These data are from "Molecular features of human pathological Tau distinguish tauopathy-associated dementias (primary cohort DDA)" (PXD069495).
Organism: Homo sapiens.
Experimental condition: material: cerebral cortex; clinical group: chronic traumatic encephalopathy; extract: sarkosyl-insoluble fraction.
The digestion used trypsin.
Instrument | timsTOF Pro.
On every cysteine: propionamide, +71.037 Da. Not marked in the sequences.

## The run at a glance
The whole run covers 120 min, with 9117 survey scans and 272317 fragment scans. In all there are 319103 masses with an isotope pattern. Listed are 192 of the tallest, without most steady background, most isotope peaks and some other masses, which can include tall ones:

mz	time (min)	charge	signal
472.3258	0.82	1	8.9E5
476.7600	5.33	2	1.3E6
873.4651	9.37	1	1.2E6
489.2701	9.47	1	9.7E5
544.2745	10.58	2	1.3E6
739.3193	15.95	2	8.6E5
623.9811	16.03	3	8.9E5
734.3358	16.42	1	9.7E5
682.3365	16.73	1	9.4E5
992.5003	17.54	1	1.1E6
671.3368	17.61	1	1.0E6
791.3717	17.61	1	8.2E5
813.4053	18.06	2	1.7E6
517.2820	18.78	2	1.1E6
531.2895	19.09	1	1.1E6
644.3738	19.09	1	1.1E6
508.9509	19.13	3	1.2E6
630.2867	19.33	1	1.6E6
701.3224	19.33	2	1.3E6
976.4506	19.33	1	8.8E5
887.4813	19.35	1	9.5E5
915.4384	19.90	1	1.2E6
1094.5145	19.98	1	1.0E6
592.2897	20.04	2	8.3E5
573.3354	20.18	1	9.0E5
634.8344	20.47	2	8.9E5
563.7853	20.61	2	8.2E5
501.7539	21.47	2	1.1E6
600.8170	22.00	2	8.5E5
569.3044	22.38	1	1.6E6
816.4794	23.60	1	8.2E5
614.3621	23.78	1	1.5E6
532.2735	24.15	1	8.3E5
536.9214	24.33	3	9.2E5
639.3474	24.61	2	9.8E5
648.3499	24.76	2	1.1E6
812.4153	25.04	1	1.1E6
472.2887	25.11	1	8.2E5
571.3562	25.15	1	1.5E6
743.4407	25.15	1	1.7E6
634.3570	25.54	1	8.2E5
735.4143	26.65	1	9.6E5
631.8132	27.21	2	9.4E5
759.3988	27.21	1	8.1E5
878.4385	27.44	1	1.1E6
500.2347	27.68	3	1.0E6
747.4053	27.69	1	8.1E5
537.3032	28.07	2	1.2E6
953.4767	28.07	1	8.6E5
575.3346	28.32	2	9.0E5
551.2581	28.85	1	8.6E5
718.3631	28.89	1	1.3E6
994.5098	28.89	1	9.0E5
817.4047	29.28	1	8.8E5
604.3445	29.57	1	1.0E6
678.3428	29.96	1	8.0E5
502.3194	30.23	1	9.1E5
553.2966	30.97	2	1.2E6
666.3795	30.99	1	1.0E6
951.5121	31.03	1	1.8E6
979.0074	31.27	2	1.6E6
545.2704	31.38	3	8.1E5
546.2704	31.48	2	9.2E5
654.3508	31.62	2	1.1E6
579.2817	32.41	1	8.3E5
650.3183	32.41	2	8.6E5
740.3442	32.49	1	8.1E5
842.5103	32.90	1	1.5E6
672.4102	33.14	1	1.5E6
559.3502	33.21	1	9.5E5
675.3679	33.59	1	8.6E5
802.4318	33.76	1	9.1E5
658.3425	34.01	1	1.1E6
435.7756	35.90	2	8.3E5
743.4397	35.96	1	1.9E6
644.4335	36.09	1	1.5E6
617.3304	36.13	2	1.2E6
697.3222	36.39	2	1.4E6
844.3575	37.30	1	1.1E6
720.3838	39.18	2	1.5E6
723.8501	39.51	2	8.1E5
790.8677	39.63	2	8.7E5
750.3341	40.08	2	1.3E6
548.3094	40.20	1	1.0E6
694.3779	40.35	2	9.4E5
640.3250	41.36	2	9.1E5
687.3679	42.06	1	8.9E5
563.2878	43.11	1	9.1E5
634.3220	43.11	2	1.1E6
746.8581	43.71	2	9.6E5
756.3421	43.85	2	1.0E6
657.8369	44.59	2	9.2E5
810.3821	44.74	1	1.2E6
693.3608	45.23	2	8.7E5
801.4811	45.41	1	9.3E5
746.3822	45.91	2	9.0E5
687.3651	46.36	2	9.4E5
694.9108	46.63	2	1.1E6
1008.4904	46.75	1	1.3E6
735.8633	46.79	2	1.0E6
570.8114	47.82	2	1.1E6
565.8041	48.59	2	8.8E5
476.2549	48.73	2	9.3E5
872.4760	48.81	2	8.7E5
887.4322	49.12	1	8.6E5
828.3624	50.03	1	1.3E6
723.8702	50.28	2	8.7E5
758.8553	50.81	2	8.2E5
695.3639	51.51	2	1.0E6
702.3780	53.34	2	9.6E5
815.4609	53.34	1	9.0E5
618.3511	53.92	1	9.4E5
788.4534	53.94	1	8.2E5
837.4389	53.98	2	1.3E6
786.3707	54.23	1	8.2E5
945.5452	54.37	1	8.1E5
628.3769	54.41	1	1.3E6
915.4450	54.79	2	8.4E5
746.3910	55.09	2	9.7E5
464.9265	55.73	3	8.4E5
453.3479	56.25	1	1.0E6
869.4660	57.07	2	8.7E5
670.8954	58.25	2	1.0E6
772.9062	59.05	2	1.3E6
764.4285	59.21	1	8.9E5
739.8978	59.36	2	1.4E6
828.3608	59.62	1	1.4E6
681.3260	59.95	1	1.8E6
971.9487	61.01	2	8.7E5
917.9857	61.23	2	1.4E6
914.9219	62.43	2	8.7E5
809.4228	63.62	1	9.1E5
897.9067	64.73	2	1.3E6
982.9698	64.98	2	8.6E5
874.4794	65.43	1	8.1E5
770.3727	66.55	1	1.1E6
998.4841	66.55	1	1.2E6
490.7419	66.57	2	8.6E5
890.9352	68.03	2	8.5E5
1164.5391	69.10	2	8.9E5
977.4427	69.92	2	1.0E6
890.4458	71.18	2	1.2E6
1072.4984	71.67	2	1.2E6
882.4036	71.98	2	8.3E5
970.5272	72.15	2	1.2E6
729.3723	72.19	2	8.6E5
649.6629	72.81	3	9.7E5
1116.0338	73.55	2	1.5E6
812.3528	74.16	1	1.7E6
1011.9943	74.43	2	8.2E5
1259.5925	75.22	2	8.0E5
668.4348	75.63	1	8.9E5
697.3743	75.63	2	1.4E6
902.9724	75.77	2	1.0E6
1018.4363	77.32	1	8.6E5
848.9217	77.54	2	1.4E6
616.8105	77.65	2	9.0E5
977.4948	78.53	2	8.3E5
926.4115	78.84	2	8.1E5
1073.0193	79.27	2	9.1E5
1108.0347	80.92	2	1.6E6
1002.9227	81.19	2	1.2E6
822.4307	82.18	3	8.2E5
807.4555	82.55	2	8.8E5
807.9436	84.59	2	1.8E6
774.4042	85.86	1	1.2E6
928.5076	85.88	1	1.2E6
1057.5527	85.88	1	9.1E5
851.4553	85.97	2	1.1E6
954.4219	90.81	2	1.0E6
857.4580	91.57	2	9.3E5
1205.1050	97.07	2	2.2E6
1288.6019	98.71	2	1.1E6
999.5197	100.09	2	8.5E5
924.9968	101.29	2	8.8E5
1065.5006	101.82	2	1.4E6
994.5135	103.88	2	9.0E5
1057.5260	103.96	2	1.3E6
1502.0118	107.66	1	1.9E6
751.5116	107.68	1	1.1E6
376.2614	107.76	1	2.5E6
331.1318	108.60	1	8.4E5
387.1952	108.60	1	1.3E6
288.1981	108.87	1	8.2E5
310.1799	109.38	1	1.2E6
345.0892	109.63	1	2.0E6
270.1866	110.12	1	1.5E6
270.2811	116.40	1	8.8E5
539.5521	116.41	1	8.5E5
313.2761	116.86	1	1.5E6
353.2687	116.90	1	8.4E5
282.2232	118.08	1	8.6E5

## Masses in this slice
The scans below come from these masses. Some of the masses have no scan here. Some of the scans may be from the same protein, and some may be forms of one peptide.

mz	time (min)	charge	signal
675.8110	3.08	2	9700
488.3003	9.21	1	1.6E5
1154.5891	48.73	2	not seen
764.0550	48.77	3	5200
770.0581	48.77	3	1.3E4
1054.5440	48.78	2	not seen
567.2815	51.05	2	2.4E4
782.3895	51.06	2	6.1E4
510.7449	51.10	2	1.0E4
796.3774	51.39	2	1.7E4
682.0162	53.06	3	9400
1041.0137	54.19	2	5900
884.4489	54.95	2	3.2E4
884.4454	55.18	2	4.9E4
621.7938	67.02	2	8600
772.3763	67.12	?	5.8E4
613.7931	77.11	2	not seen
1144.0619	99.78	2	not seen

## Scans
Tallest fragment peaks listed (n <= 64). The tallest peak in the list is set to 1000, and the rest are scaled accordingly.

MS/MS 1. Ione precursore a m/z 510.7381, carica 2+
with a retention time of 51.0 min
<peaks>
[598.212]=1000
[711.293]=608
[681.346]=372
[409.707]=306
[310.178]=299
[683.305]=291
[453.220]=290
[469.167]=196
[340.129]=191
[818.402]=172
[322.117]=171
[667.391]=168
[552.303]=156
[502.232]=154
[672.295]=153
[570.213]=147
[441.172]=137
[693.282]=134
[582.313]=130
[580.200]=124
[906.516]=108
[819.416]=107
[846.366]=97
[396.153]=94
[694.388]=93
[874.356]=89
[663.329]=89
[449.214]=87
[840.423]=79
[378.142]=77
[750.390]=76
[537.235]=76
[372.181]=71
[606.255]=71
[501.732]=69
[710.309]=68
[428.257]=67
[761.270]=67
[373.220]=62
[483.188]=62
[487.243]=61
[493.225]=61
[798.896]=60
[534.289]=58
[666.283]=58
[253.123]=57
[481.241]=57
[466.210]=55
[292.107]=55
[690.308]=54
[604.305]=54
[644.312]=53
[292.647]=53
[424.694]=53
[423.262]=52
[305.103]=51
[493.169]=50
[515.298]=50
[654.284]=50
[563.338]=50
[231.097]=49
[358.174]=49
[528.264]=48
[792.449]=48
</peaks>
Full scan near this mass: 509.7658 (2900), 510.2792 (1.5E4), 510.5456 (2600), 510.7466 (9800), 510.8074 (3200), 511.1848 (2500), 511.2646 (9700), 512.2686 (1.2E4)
Best hit: DSHEELYK (0.99)
Source protein: Cytoplasmic dynein 1 heavy chain 1 (DYNC1H1, Q14204)
Assignments:
y(2) 310.18
b(3)-H2O 322.12
b(3) 340.13
int. HEE-H2O 378.14
int. HEE 396.15
y(6)++ 409.71
y(3) 423.26
a(4) 441.17
y(7)++ 453.22
b(4) 469.17
int. SHEE 483.19
prec-H2O++ 501.73
y(4)-H2O 534.29
y(4) 552.30
a(5) 570.21
b(5)-H2O 580.20
b(5) 598.21
y(5)-H2O 663.33
y(5) 681.35
a(6) 683.31
b(6)-H2O 693.28
b(6) 711.29
y(6) 818.40
a(7) 846.37
b(7) 874.36

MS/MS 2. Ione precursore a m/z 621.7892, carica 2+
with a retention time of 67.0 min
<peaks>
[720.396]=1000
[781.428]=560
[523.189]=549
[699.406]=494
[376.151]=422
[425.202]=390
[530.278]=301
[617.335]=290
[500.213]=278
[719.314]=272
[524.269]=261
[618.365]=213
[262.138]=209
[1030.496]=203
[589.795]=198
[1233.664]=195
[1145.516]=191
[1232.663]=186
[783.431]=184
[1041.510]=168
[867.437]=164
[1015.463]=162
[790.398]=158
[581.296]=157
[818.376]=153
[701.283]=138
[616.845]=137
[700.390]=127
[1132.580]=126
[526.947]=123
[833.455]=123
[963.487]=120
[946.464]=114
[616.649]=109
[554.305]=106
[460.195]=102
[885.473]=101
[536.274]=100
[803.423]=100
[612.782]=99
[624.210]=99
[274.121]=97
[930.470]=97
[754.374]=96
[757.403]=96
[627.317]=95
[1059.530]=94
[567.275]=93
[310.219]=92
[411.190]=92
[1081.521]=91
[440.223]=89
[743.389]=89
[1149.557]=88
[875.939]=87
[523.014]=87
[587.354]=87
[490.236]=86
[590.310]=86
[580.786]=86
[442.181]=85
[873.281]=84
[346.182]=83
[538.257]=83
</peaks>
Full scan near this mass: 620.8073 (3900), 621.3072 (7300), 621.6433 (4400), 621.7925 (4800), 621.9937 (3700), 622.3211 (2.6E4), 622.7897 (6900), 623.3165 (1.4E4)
Best hit: PDYM(+15.99)PVVYDK (0.99)
Source protein: Cytoplasmic dynein 1 heavy chain 1 (DYNC1H1, Q14204)
Assignments:
y(2) 262.14
b(3) 376.15
y(3) 425.20
b(4) 523.19
y(4) 524.27
prec-CH4SO++ 589.80
prec-H2O++ 612.78
b(6)-H2O 701.28
b(6) 719.31
y(6) 720.40
b(7)-CH4SO 754.37
b(7) 818.38
y(7) 867.44
y(8) 1030.50
y(9)-CH4SO 1081.52
y(9) 1145.52

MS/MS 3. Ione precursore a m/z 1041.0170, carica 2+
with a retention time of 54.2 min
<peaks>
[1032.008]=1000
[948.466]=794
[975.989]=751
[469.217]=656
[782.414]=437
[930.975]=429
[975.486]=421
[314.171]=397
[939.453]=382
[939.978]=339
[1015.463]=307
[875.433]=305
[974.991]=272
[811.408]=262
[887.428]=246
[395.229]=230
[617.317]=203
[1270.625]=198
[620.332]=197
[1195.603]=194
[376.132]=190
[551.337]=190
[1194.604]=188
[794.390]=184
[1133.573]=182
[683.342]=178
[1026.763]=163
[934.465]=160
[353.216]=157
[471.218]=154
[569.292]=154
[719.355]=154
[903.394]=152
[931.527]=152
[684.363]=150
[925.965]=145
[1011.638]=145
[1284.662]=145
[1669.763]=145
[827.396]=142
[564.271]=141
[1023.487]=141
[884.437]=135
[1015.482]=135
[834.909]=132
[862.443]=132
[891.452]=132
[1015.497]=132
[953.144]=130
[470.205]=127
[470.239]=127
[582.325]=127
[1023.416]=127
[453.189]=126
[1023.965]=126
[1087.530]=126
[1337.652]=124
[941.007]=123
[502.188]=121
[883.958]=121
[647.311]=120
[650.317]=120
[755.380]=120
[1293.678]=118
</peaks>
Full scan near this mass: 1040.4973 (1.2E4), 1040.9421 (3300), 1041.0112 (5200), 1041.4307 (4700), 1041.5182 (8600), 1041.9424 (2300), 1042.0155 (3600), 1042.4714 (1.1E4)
Best hit: EAIVNSCVFVHQTLHQAN (0.99)
Source protein: Cytoplasmic dynein 1 heavy chain 1 (DYNC1H1, Q14204)
Assignments:
b(3) 314.17
int. NSC 376.13
b(4)-H2O 395.23
y(4) 469.22
y(6) 683.34
y(7)-NH3 794.39
y(7) 811.41
y(14)++ 834.91
b(15)++ 875.43
y(15)++ 884.44
b(8) 887.43
b(16)-NH3++ 930.98
b(16)++ 939.45
y(8) 948.47
b(17)++ 974.99
b(17)++ M+1 975.49
b(17)++ M+2 975.99
prec-H2O++ 1032.01
b(10) 1133.57
y(10) 1194.60
y(10) M+1 1195.60
b(11) 1270.63
y(11) 1293.68

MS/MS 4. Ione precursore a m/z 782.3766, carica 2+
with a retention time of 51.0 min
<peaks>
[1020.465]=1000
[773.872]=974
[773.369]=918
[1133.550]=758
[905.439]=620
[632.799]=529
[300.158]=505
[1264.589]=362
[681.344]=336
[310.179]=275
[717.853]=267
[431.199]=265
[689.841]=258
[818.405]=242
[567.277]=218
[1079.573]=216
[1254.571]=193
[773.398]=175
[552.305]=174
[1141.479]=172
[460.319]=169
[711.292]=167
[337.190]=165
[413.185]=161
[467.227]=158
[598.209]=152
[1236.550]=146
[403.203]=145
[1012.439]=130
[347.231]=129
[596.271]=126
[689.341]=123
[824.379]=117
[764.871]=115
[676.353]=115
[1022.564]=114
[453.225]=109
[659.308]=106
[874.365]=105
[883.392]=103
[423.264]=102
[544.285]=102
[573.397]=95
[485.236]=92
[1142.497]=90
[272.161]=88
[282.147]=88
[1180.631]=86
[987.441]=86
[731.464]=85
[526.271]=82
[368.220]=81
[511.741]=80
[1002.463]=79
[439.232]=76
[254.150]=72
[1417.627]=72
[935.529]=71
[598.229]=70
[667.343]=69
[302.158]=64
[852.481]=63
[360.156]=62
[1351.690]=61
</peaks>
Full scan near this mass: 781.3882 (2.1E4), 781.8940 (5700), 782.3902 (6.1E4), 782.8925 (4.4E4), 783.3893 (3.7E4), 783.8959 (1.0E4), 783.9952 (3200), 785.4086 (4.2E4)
Compared with scan 1, the neutral mass is about 543.28 Da heavier. The peaks in common include that scan's y(2), y(3), y(4), y(5), y(6) and y(7)++. Shifted by that mass: scan 1's b(3) to 883.39 (b(8) here), b(4) to 1012.44 (b(9) here), b(5) to 1141.48 (b(10) here), b(6) to 1254.57 (b(11) here), b(7) to 1417.63 (b(12) here).
Best hit: EGLMLDSHEELYK (0.99)
Source protein: Cytoplasmic dynein 1 heavy chain 1 (DYNC1H1, Q14204)
Assignments:
a(3) 272.16
b(3)-H2O 282.15
b(3) 300.16
y(2) 310.18
a(4) 403.20
b(4)-H2O 413.19
y(3) 423.26
b(4) 431.20
y(7)++ 453.23
b(5)-H2O 526.27
b(5) 544.29
y(4) 552.31
y(9)++ 567.28
y(10)++ 632.80
b(6) 659.31
y(5) 681.34
y(11)++ 689.34
y(12)++ 717.85
prec-H2O++ 773.37
prec-NH3++ 773.87
y(6) 818.41
b(8) 883.39
y(7) 905.44
y(8)-H2O 1002.46
b(9) 1012.44
y(8) 1020.47
y(9) 1133.55
b(10) 1141.48
b(11)-H2O 1236.55
b(11) 1254.57
y(10) 1264.59
b(12) 1417.63

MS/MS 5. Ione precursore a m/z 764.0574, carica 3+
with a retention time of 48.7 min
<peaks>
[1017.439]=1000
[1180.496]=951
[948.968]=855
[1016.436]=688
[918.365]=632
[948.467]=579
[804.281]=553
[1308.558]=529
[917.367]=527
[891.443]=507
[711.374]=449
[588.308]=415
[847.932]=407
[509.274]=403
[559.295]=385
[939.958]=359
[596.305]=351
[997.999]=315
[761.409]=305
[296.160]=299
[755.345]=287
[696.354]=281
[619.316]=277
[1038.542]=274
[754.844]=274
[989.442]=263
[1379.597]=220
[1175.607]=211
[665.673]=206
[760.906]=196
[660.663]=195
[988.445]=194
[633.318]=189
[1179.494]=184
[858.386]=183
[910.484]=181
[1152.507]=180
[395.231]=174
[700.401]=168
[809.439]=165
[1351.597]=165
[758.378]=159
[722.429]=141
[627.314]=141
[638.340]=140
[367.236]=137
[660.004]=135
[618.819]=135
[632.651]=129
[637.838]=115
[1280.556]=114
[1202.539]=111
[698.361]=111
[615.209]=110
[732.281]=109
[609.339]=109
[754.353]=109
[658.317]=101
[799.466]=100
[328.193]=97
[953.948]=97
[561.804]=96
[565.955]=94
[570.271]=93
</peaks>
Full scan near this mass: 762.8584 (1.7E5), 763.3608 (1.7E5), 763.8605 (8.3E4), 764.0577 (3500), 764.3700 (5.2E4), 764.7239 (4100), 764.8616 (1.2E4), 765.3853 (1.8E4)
Best hit: (-18.01)-EAIVNSCVFVHQTLHQANAR (0.75)
Source protein: Cytoplasmic dynein 1 heavy chain 1 (DYNC1H1, Q14204), if the peptide is right
Assignments:
b(3) 296.16
a(4) 367.24
b(4) 395.23
b(5) 509.27
y(5) 559.30
y(10)++ 588.31
b(6) 596.31
y(11)++ 637.84
y(11)++ M+1 638.34
y(17)+++ 665.67
y(6) 696.35
y(12)++ 711.37
prec-NH3+++ 758.38
y(13)++ 760.91
y(13)++ M+1 761.41
y(7) 809.44
y(14)++ 847.93
y(15)++ 891.44
y(8) 910.48
y(16)-NH3++ 939.96
y(16)++ 948.47
y(16)++ M+1 948.97
y(17)++ 998.00
y(9) 1038.54
y(10) 1175.61

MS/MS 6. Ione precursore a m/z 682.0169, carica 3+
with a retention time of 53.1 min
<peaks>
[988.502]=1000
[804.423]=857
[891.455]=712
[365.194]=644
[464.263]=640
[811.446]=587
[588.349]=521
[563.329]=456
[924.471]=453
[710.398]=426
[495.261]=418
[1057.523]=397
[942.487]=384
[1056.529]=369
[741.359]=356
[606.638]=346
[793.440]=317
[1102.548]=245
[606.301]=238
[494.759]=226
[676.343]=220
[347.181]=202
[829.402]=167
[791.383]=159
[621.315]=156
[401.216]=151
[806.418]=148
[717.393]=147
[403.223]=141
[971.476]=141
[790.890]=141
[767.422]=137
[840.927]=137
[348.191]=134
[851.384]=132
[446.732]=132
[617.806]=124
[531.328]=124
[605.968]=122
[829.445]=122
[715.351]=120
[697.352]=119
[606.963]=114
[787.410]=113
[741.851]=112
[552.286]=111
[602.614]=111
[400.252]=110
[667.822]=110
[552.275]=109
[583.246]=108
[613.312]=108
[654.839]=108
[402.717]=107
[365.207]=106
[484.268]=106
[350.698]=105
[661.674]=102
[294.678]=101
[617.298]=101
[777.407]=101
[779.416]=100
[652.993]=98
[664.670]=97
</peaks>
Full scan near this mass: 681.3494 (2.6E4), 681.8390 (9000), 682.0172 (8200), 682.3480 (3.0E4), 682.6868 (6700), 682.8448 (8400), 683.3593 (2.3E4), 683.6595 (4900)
Best hit: NLHVVFTMNPSSEGLKDR (0.99)
Source protein: Cytoplasmic dynein 1 heavy chain 1 (DYNC1H1, Q14204)
Assignments:
y(5)++ 294.68
b(3)-H2O 347.18
int. VFT 348.19
b(3) 365.19
y(3)-NH3 401.22
y(7)++ 402.72
b(4) 464.26
y(9)++ 494.76
y(4) 531.33
b(5) 563.33
y(5) 588.35
y(11)++ 617.30
y(11)++ M+1 617.81
y(12)++ 667.82
prec-NH3+++ 676.34
b(6) 710.40
y(6) 717.39
y(13)++ 741.36
y(14)++ 790.89
b(7)-H2O 793.44
y(7) 804.42
b(7) 811.45
y(8) 891.46
b(8)-H2O 924.47
b(8) 942.49
y(9)-NH3 971.48
y(9) 988.50
b(9) 1056.53
y(10) 1102.55

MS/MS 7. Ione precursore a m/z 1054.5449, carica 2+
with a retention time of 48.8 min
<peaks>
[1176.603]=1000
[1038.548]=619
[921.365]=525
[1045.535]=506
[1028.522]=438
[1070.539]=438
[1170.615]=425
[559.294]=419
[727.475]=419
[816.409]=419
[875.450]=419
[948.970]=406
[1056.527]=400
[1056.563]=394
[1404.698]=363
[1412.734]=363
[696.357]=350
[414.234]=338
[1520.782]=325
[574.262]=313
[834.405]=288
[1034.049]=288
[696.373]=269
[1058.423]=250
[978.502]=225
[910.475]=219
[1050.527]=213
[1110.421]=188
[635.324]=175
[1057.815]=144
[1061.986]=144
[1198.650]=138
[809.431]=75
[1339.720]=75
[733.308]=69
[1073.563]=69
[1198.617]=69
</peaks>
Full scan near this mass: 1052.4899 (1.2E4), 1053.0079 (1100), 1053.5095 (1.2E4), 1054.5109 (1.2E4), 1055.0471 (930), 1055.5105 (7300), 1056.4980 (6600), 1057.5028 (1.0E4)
Best hit: IVNSCVFVHQTLHQANAR (0.90)
Source protein: Cytoplasmic dynein 1 heavy chain 1 (DYNC1H1, Q14204)
Assignments:
b(4) 414.23
y(5) 559.29
y(6) 696.36
y(7) 809.43
b(7)-H2O 816.41
b(7) 834.41
y(8) 910.48
y(9) 1038.55
prec-H2O++ 1045.54
b(9) 1070.54
b(10) 1198.62
y(12)-NH3 1404.70
b(12) 1412.73
y(13) 1520.78

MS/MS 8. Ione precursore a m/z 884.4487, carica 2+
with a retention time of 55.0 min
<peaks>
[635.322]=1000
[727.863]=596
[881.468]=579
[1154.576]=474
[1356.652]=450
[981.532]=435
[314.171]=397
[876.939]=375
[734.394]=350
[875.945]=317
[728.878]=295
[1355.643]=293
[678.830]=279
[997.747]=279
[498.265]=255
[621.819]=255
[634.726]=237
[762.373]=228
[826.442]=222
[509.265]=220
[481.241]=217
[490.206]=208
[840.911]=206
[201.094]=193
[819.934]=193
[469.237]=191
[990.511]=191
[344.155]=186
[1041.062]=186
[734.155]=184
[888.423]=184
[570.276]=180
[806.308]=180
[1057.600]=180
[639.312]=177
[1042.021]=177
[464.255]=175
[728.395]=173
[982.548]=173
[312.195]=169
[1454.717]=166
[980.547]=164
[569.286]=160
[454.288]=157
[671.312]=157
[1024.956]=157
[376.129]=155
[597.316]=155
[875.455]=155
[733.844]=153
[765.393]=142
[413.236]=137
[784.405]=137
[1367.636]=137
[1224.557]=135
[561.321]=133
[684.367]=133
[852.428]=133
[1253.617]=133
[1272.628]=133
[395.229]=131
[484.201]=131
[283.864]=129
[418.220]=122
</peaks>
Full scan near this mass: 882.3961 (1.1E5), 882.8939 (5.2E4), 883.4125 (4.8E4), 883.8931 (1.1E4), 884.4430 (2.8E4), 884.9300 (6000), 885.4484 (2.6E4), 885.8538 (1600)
Relative to scan 3, the neutral mass is about 313.14 Da lighter. The peaks in common include that scan's b(3). Shifted by that mass, divided by the ion's charge: that scan's y(7) to 498.27 (y(4) here), y(8) to 635.32 (y(5) here), y(10) to 881.47 (y(7) here), y(11) to 980.55 (y(8) here), y(15)++ to 727.86 (y(12)++ here).
Best hit: EAIVNSCVFVHQTLH (0.99)
Source protein: Cytoplasmic dynein 1 heavy chain 1 (DYNC1H1, Q14204)
Assignments:
b(3) 314.17
int. NSC 376.13
b(4)-H2O 395.23
b(4) 413.24
y(4)-NH3 481.24
y(4) 498.27
b(5)-H2O 509.27
y(9)-NH3++ 569.29
y(5) 635.32
y(12)++ 727.86
y(6) 734.39
y(13)++ 784.41
y(14)++ 819.93
prec-H2O++ 875.46
prec-NH3++ 875.95
y(7) 881.47
y(8) 980.55
y(9) 1154.58
b(11)-NH3 1253.62
y(11) 1355.64
y(11) M+1 1356.65
y(12) 1454.72

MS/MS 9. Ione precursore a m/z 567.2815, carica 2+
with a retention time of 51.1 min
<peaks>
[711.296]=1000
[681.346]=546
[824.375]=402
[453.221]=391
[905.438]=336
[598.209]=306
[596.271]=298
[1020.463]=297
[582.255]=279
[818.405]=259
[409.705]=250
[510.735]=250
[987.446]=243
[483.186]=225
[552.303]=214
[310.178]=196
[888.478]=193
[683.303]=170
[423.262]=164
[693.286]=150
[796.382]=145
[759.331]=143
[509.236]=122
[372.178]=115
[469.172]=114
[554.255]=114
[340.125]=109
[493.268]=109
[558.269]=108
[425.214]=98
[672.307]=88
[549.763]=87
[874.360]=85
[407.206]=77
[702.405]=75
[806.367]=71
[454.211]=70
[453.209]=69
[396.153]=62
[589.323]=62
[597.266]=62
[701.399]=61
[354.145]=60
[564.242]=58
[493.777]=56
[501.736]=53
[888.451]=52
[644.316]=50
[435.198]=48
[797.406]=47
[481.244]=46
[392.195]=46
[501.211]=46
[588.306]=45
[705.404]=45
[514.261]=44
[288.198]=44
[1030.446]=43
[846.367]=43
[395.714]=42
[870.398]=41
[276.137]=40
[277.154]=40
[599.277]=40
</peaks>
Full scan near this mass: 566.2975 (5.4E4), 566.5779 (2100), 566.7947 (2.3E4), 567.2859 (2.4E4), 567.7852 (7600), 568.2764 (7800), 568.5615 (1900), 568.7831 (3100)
Against scan 1, this peptide measures about 113.09 Da heavier. The peaks in common include that scan's y(2), y(3), y(4), y(5), y(6), y(6)++ and y(7)++. Moved by the same mass: that scan's b(3) to 453.21 (b(4) here), b(4) to 582.26 (b(5) here), b(5) to 711.30 (b(6) here), b(6) to 824.38 (b(7) here), b(7) to 987.45 (b(8) here).
Best hit: LDSHEELYK (0.99)
Source protein: Cytoplasmic dynein 1 heavy chain 1 (DYNC1H1, Q14204)
Assignments:
int. LY 277.15
y(2) 310.18
int. DSH 340.13
int. EEL 372.18
int. HEE 396.15
y(6)++ 409.71
y(3) 423.26
a(4) 425.21
b(4)-H2O 435.20
b(4) 453.21
y(7)++ 453.22
int. SHEE 483.19
y(8)-H2O++ 501.74
int. HEEL 509.24
y(8)++ 510.74
y(4) 552.30
a(5) 554.26
prec-H2O++ 558.27
b(5)-H2O 564.24
b(5) 582.26
y(5) 681.35
a(6) 683.30
b(6)-H2O 693.29
b(6) 711.30
a(7) 796.38
b(7)-H2O 806.37
y(6) 818.41
b(7) 824.38
y(7) 905.44
b(8) 987.45
y(8) 1020.46

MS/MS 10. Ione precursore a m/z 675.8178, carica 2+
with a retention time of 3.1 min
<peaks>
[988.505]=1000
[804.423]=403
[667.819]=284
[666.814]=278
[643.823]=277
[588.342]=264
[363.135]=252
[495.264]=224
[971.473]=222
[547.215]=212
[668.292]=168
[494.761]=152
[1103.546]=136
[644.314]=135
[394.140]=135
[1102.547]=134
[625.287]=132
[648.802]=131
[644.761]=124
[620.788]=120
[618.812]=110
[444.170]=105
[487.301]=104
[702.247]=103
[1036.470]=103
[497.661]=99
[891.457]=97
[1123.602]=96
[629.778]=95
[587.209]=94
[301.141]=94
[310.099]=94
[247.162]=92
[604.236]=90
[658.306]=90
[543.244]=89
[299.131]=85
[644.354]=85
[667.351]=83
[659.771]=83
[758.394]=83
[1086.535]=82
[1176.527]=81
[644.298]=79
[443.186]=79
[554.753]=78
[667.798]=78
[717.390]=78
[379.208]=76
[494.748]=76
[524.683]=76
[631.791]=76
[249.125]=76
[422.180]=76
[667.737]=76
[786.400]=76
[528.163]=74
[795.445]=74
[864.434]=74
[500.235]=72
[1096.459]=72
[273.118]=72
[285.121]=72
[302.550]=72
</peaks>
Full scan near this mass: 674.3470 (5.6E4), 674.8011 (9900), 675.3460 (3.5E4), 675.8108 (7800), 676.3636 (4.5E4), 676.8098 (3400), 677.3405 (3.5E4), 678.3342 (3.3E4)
Relative to scan 6, this peptide measures about 693.41 Da lighter. The peaks in common include that scan's y(5), y(6), y(7), y(8), y(9), y(9)++ and y(10).
Best hit: TM(+15.99)NPSSEGLKDR (0.99)
Source protein: Cytoplasmic dynein 1 heavy chain 1 (DYNC1H1, Q14204)
Assignments:
y(2)-NH3 273.12
b(3) 363.14
y(9)++ 494.76
b(5) 547.22
y(5) 588.34
y(11)++ 625.29
prec-CH4SO++ 643.82
prec-H2O++ 666.81
y(6) 717.39
y(7)-H2O 786.40
y(7) 804.42
y(8) 891.46
y(9)-NH3 971.47
y(9) 988.51
y(10) 1102.55
y(10) M+1 1103.55
b(11) 1176.53

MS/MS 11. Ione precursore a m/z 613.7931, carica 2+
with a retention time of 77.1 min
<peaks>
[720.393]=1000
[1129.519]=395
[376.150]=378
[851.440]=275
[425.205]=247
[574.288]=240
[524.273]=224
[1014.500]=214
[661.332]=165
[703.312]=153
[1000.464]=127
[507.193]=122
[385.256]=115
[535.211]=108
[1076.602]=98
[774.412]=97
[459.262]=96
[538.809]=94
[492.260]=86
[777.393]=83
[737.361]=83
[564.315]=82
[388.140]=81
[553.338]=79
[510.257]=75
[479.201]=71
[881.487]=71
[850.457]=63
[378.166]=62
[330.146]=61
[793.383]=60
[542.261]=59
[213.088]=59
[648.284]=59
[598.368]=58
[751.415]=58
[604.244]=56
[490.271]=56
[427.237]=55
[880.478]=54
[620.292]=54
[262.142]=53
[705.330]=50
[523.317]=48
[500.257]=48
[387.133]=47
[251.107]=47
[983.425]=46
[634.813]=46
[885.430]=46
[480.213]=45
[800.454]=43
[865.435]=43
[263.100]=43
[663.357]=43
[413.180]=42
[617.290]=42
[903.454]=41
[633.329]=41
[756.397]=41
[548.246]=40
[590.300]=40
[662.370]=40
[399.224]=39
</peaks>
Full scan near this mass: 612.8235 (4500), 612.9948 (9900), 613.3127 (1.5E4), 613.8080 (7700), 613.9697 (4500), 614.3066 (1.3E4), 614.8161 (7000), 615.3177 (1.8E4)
Compared with scan 2, the neutral mass is about 15.99 Da lighter. The peaks in common include scan 2's b(3), y(2), y(3), y(4) and y(6). Shifted by that mass: that scan's b(4) to 507.19, b(6) to 703.31, y(7) to 851.44, y(8) to 1014.50, y(9) to 1129.52.
Best hit: PDYMPVVYDK (0.99)
Source protein: Cytoplasmic dynein 1 heavy chain 1 (DYNC1H1, Q14204)
Assignments:
b(2) 213.09
y(2) 262.14
b(3) 376.15
int. VYD 378.17
y(3) 425.21
int. MPVV 427.24
int. PVVY 459.26
a(4) 479.20
b(4) 507.19
y(4) 524.27
int. PVVYD 574.29
b(5) 604.24
b(6) 703.31
y(6) 720.39
y(7) 851.44
y(8) 1014.50
y(9) 1129.52

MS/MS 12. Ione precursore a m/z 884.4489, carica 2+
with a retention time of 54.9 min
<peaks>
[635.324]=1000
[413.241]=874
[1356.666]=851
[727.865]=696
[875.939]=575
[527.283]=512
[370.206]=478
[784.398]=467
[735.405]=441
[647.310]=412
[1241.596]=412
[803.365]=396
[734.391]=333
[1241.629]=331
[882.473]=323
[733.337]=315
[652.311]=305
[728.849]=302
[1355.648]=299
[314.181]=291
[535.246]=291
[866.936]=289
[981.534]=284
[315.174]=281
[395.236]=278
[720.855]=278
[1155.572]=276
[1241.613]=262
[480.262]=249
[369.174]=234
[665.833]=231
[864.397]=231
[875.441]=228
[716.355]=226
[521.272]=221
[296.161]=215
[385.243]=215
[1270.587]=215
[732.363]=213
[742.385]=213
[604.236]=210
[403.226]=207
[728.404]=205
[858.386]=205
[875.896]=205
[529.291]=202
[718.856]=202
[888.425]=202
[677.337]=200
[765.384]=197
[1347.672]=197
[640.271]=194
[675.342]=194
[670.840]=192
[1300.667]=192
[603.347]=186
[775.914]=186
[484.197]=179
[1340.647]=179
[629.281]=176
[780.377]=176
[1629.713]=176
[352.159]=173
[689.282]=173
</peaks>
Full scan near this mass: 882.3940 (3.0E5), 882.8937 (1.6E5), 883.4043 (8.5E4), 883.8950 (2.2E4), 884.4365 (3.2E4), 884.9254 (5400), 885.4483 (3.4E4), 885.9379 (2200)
The same precursor as scan 8 and at about the same time. Shared peaks include scan 8's b(4), y(5), y(6), y(11), y(12)++ and y(13)++.
Best hit: EAIVNSCVFVHQTLH (0.99)
Source protein: Cytoplasmic dynein 1 heavy chain 1 (DYNC1H1, Q14204)
Assignments:
b(3)-H2O 296.16
y(3) 370.21
a(4) 385.24
b(4)-H2O 395.24
b(4) 413.24
y(4)-H2O 480.26
b(5) 527.28
y(5) 635.32
y(12)-H2O++ 718.86
y(12)++ 727.87
y(6) 734.39
y(13)++ 784.40
prec-H2O++ 875.44
prec-NH3++ 875.94
y(10) 1241.61
y(11) 1355.65

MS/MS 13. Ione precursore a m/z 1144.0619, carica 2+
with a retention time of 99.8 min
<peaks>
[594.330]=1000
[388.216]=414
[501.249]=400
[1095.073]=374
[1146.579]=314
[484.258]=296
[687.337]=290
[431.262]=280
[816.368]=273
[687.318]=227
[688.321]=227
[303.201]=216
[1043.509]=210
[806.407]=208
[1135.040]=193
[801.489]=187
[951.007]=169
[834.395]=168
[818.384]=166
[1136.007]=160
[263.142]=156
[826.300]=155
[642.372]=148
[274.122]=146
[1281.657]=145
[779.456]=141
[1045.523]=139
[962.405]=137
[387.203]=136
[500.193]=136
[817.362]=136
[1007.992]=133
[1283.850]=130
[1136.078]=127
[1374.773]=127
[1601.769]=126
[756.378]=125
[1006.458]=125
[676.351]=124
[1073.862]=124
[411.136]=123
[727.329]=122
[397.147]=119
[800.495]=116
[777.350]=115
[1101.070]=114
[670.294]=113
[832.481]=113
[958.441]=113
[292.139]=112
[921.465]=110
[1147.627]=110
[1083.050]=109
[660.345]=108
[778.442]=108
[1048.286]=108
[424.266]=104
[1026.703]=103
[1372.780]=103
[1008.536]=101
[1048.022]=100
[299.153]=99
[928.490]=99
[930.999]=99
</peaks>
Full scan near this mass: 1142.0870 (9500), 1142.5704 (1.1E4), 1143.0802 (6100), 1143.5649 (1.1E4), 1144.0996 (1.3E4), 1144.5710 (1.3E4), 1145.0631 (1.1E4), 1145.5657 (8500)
Best hit: CVLNWFGDWSTEALYQVGK (0.90)
Source protein: Cytoplasmic dynein 1 heavy chain 1 (DYNC1H1, Q14204)
Assignments:
b(2) 274.12
y(3) 303.20
b(3) 387.20
y(4) 431.26
b(4) 501.25
y(5) 594.33
b(5)-NH3 670.29
b(5) 687.34
y(7) 778.44
a(6) 806.41
b(6)-NH3 817.36
b(6) 834.40
b(8) 1006.46
y(9) 1008.54
y(18)-H2O++ 1048.02
prec-H2O++ 1135.04
y(11) 1281.66

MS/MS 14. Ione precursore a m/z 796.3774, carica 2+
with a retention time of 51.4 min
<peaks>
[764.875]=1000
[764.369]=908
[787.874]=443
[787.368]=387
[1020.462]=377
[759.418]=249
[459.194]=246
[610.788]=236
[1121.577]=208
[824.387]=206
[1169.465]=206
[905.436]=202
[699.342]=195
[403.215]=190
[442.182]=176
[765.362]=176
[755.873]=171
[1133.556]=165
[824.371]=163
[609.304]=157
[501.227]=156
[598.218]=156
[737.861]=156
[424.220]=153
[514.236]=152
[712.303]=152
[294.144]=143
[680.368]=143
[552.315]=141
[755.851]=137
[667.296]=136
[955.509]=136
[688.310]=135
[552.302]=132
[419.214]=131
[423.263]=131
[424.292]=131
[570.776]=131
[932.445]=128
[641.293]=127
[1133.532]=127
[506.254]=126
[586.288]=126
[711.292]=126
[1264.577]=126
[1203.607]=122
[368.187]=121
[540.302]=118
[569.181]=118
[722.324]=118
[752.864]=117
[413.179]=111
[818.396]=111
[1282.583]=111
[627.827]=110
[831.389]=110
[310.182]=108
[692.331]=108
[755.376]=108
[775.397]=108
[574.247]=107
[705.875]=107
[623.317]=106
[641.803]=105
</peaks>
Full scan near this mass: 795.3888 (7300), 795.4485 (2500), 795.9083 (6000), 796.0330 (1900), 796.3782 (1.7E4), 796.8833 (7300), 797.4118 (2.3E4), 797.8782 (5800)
Compared with scan 4, this peptide measures about 28.00 Da heavier. Recurring here: scan 4's y(2), y(3), y(4), y(6), y(7), y(8), y(9) and y(10). Shifted by that mass: scan 4's b(4) to 459.19, b(10) to 1169.47, b(11) to 1282.58.
Best hit: (+27.99)-EGLMLDSHEELYK (0.75)
Source protein: Cytoplasmic dynein 1 heavy chain 1 (DYNC1H1, Q14204), if the peptide is right
Assignments:
y(2) 310.18
y(3) 423.26
b(4) 459.19
y(4) 552.30
prec-H2O++ 787.37
prec-H2O++ M+1 787.87
y(6) 818.40
y(7) 905.44
y(8) 1020.46
y(9) 1133.56
b(10) 1169.47
y(10) 1264.58
b(11) 1282.58

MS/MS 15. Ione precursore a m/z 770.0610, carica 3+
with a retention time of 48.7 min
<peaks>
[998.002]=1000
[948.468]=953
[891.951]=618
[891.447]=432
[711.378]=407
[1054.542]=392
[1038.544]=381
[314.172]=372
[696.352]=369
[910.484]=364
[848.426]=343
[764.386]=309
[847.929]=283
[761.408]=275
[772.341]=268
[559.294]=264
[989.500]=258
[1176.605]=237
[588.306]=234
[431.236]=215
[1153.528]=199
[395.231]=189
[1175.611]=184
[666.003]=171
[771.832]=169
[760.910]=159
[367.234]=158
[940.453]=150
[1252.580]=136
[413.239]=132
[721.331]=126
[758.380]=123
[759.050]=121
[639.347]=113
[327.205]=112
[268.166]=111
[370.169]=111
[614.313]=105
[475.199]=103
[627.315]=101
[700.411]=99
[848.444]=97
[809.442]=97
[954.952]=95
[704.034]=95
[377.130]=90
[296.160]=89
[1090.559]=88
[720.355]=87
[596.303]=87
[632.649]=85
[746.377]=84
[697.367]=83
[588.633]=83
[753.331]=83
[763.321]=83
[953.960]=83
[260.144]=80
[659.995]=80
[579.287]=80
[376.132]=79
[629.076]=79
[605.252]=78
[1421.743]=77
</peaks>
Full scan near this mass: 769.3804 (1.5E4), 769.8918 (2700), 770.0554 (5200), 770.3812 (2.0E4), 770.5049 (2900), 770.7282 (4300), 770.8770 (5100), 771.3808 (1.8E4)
Against scan 7, this peptide measures about 200.09 Da heavier. The peaks in common include that scan's y(5), y(6), y(7), y(8) and y(9). Moved by the same mass: that scan's b(4) to 614.31 (b(6) here).
Best hit: EAIVNSCVFVHQTLHQANAR (0.99)
Source protein: Cytoplasmic dynein 1 heavy chain 1 (DYNC1H1, Q14204)
Assignments:
b(3)-H2O 296.16
b(3) 314.17
int. IVN 327.21
int. NSC 376.13
b(4)-H2O 395.23
b(4) 413.24
y(4) 431.24
int. VNSC 475.20
y(5) 559.29
y(10)++ 588.31
b(6)-H2O 596.30
b(6) 614.31
y(6) 696.35
y(12)++ 711.38
y(13)++ 760.91
y(13)++ M+1 761.41
prec-NH3+++ 764.39
y(7) 809.44
y(14)++ 847.93
y(14)++ M+1 848.43
y(15)++ 891.45
y(15)++ M+1 891.95
y(8) 910.48
y(16)++ 948.47
y(17)-NH3++ 989.50
y(17)++ 998.00
y(9) 1038.54
y(18)++ 1054.54
y(10) 1175.61
y(10) M+1 1176.61
y(12) 1421.74

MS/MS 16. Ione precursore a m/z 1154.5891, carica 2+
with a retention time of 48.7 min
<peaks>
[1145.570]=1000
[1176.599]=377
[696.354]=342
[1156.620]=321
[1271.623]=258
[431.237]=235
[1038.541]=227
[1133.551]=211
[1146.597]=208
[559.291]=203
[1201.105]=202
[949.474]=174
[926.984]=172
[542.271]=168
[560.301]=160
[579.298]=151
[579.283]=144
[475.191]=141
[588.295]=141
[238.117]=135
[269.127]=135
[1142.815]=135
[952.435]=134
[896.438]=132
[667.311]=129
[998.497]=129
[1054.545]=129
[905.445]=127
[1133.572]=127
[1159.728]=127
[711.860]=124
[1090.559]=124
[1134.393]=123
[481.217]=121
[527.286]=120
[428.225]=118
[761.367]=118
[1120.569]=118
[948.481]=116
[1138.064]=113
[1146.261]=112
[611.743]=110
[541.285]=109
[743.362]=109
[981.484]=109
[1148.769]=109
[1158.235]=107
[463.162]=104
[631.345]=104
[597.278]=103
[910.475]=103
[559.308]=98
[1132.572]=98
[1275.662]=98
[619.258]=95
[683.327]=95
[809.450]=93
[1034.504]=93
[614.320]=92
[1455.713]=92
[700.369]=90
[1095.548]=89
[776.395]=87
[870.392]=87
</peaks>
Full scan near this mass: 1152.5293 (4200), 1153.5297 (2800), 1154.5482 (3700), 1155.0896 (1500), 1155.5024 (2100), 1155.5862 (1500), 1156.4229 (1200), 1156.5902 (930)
Same neutral mass as scan 15, at another charge and at about the same time. Recurring here: scan 15's y(5), y(6), y(7), y(8), y(9), y(10)++, y(16)++ and y(18)++.
Best hit: EAIVNSCVFVHQTLHQANAR (0.99)
Source protein: Cytoplasmic dynein 1 heavy chain 1 (DYNC1H1, Q14204)
Assignments:
y(4) 431.24
b(5) 527.29
y(5)-NH3 542.27
y(5) 559.29
y(10)-H2O++ 579.30
y(10)++ 588.30
b(6)-NH3 597.28
b(6) 614.32
y(6) 696.35
y(7) 809.45
b(8)-NH3 870.39
y(8) 910.48
y(16)++ 948.48
b(9) 1034.50
y(9) 1038.54
y(18)++ 1054.55
b(10) 1133.57
prec-H2O++ 1145.57

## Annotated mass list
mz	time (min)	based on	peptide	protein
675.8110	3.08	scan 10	TM(+15.99)NPSSEGLKDR	DYNC1H1
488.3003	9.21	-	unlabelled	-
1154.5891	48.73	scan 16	EAIVNSCVFVHQTLHQANAR	DYNC1H1
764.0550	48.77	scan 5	(-18.01)-EAIVNSCVFVHQTLHQANAR (uncertain)	DYNC1H1, if the peptide is right
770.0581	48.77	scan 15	EAIVNSCVFVHQTLHQANAR	DYNC1H1
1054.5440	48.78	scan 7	IVNSCVFVHQTLHQANAR	DYNC1H1
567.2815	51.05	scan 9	LDSHEELYK	DYNC1H1
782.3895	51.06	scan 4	EGLMLDSHEELYK	DYNC1H1
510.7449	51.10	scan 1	DSHEELYK	DYNC1H1
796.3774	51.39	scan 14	(+27.99)-EGLMLDSHEELYK (uncertain)	DYNC1H1, if the peptide is right
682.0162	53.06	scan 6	NLHVVFTMNPSSEGLKDR	DYNC1H1
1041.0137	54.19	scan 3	EAIVNSCVFVHQTLHQAN	DYNC1H1
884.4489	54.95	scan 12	EAIVNSCVFVHQTLH	DYNC1H1
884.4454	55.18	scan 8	EAIVNSCVFVHQTLH	DYNC1H1
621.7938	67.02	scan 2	PDYM(+15.99)PVVYDK	DYNC1H1
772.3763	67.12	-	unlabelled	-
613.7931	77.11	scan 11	PDYMPVVYDK	DYNC1H1
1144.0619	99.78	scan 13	CVLNWFGDWSTEALYQVGK	DYNC1H1

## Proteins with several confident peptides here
- Scans 1, 2, 3, 4, 6, 7, 8, 9, 10, 11, 12, 13, 15 and 16: 11 peptides of Cytoplasmic dynein 1 heavy chain 1 (DYNC1H1, Q14204). These scans cover residues 3040-3052, 3061-3078, 3089-3107, 3123-3132 and 3141-3160 of its 4646 residues. Scans 5 and 14 may belong here too.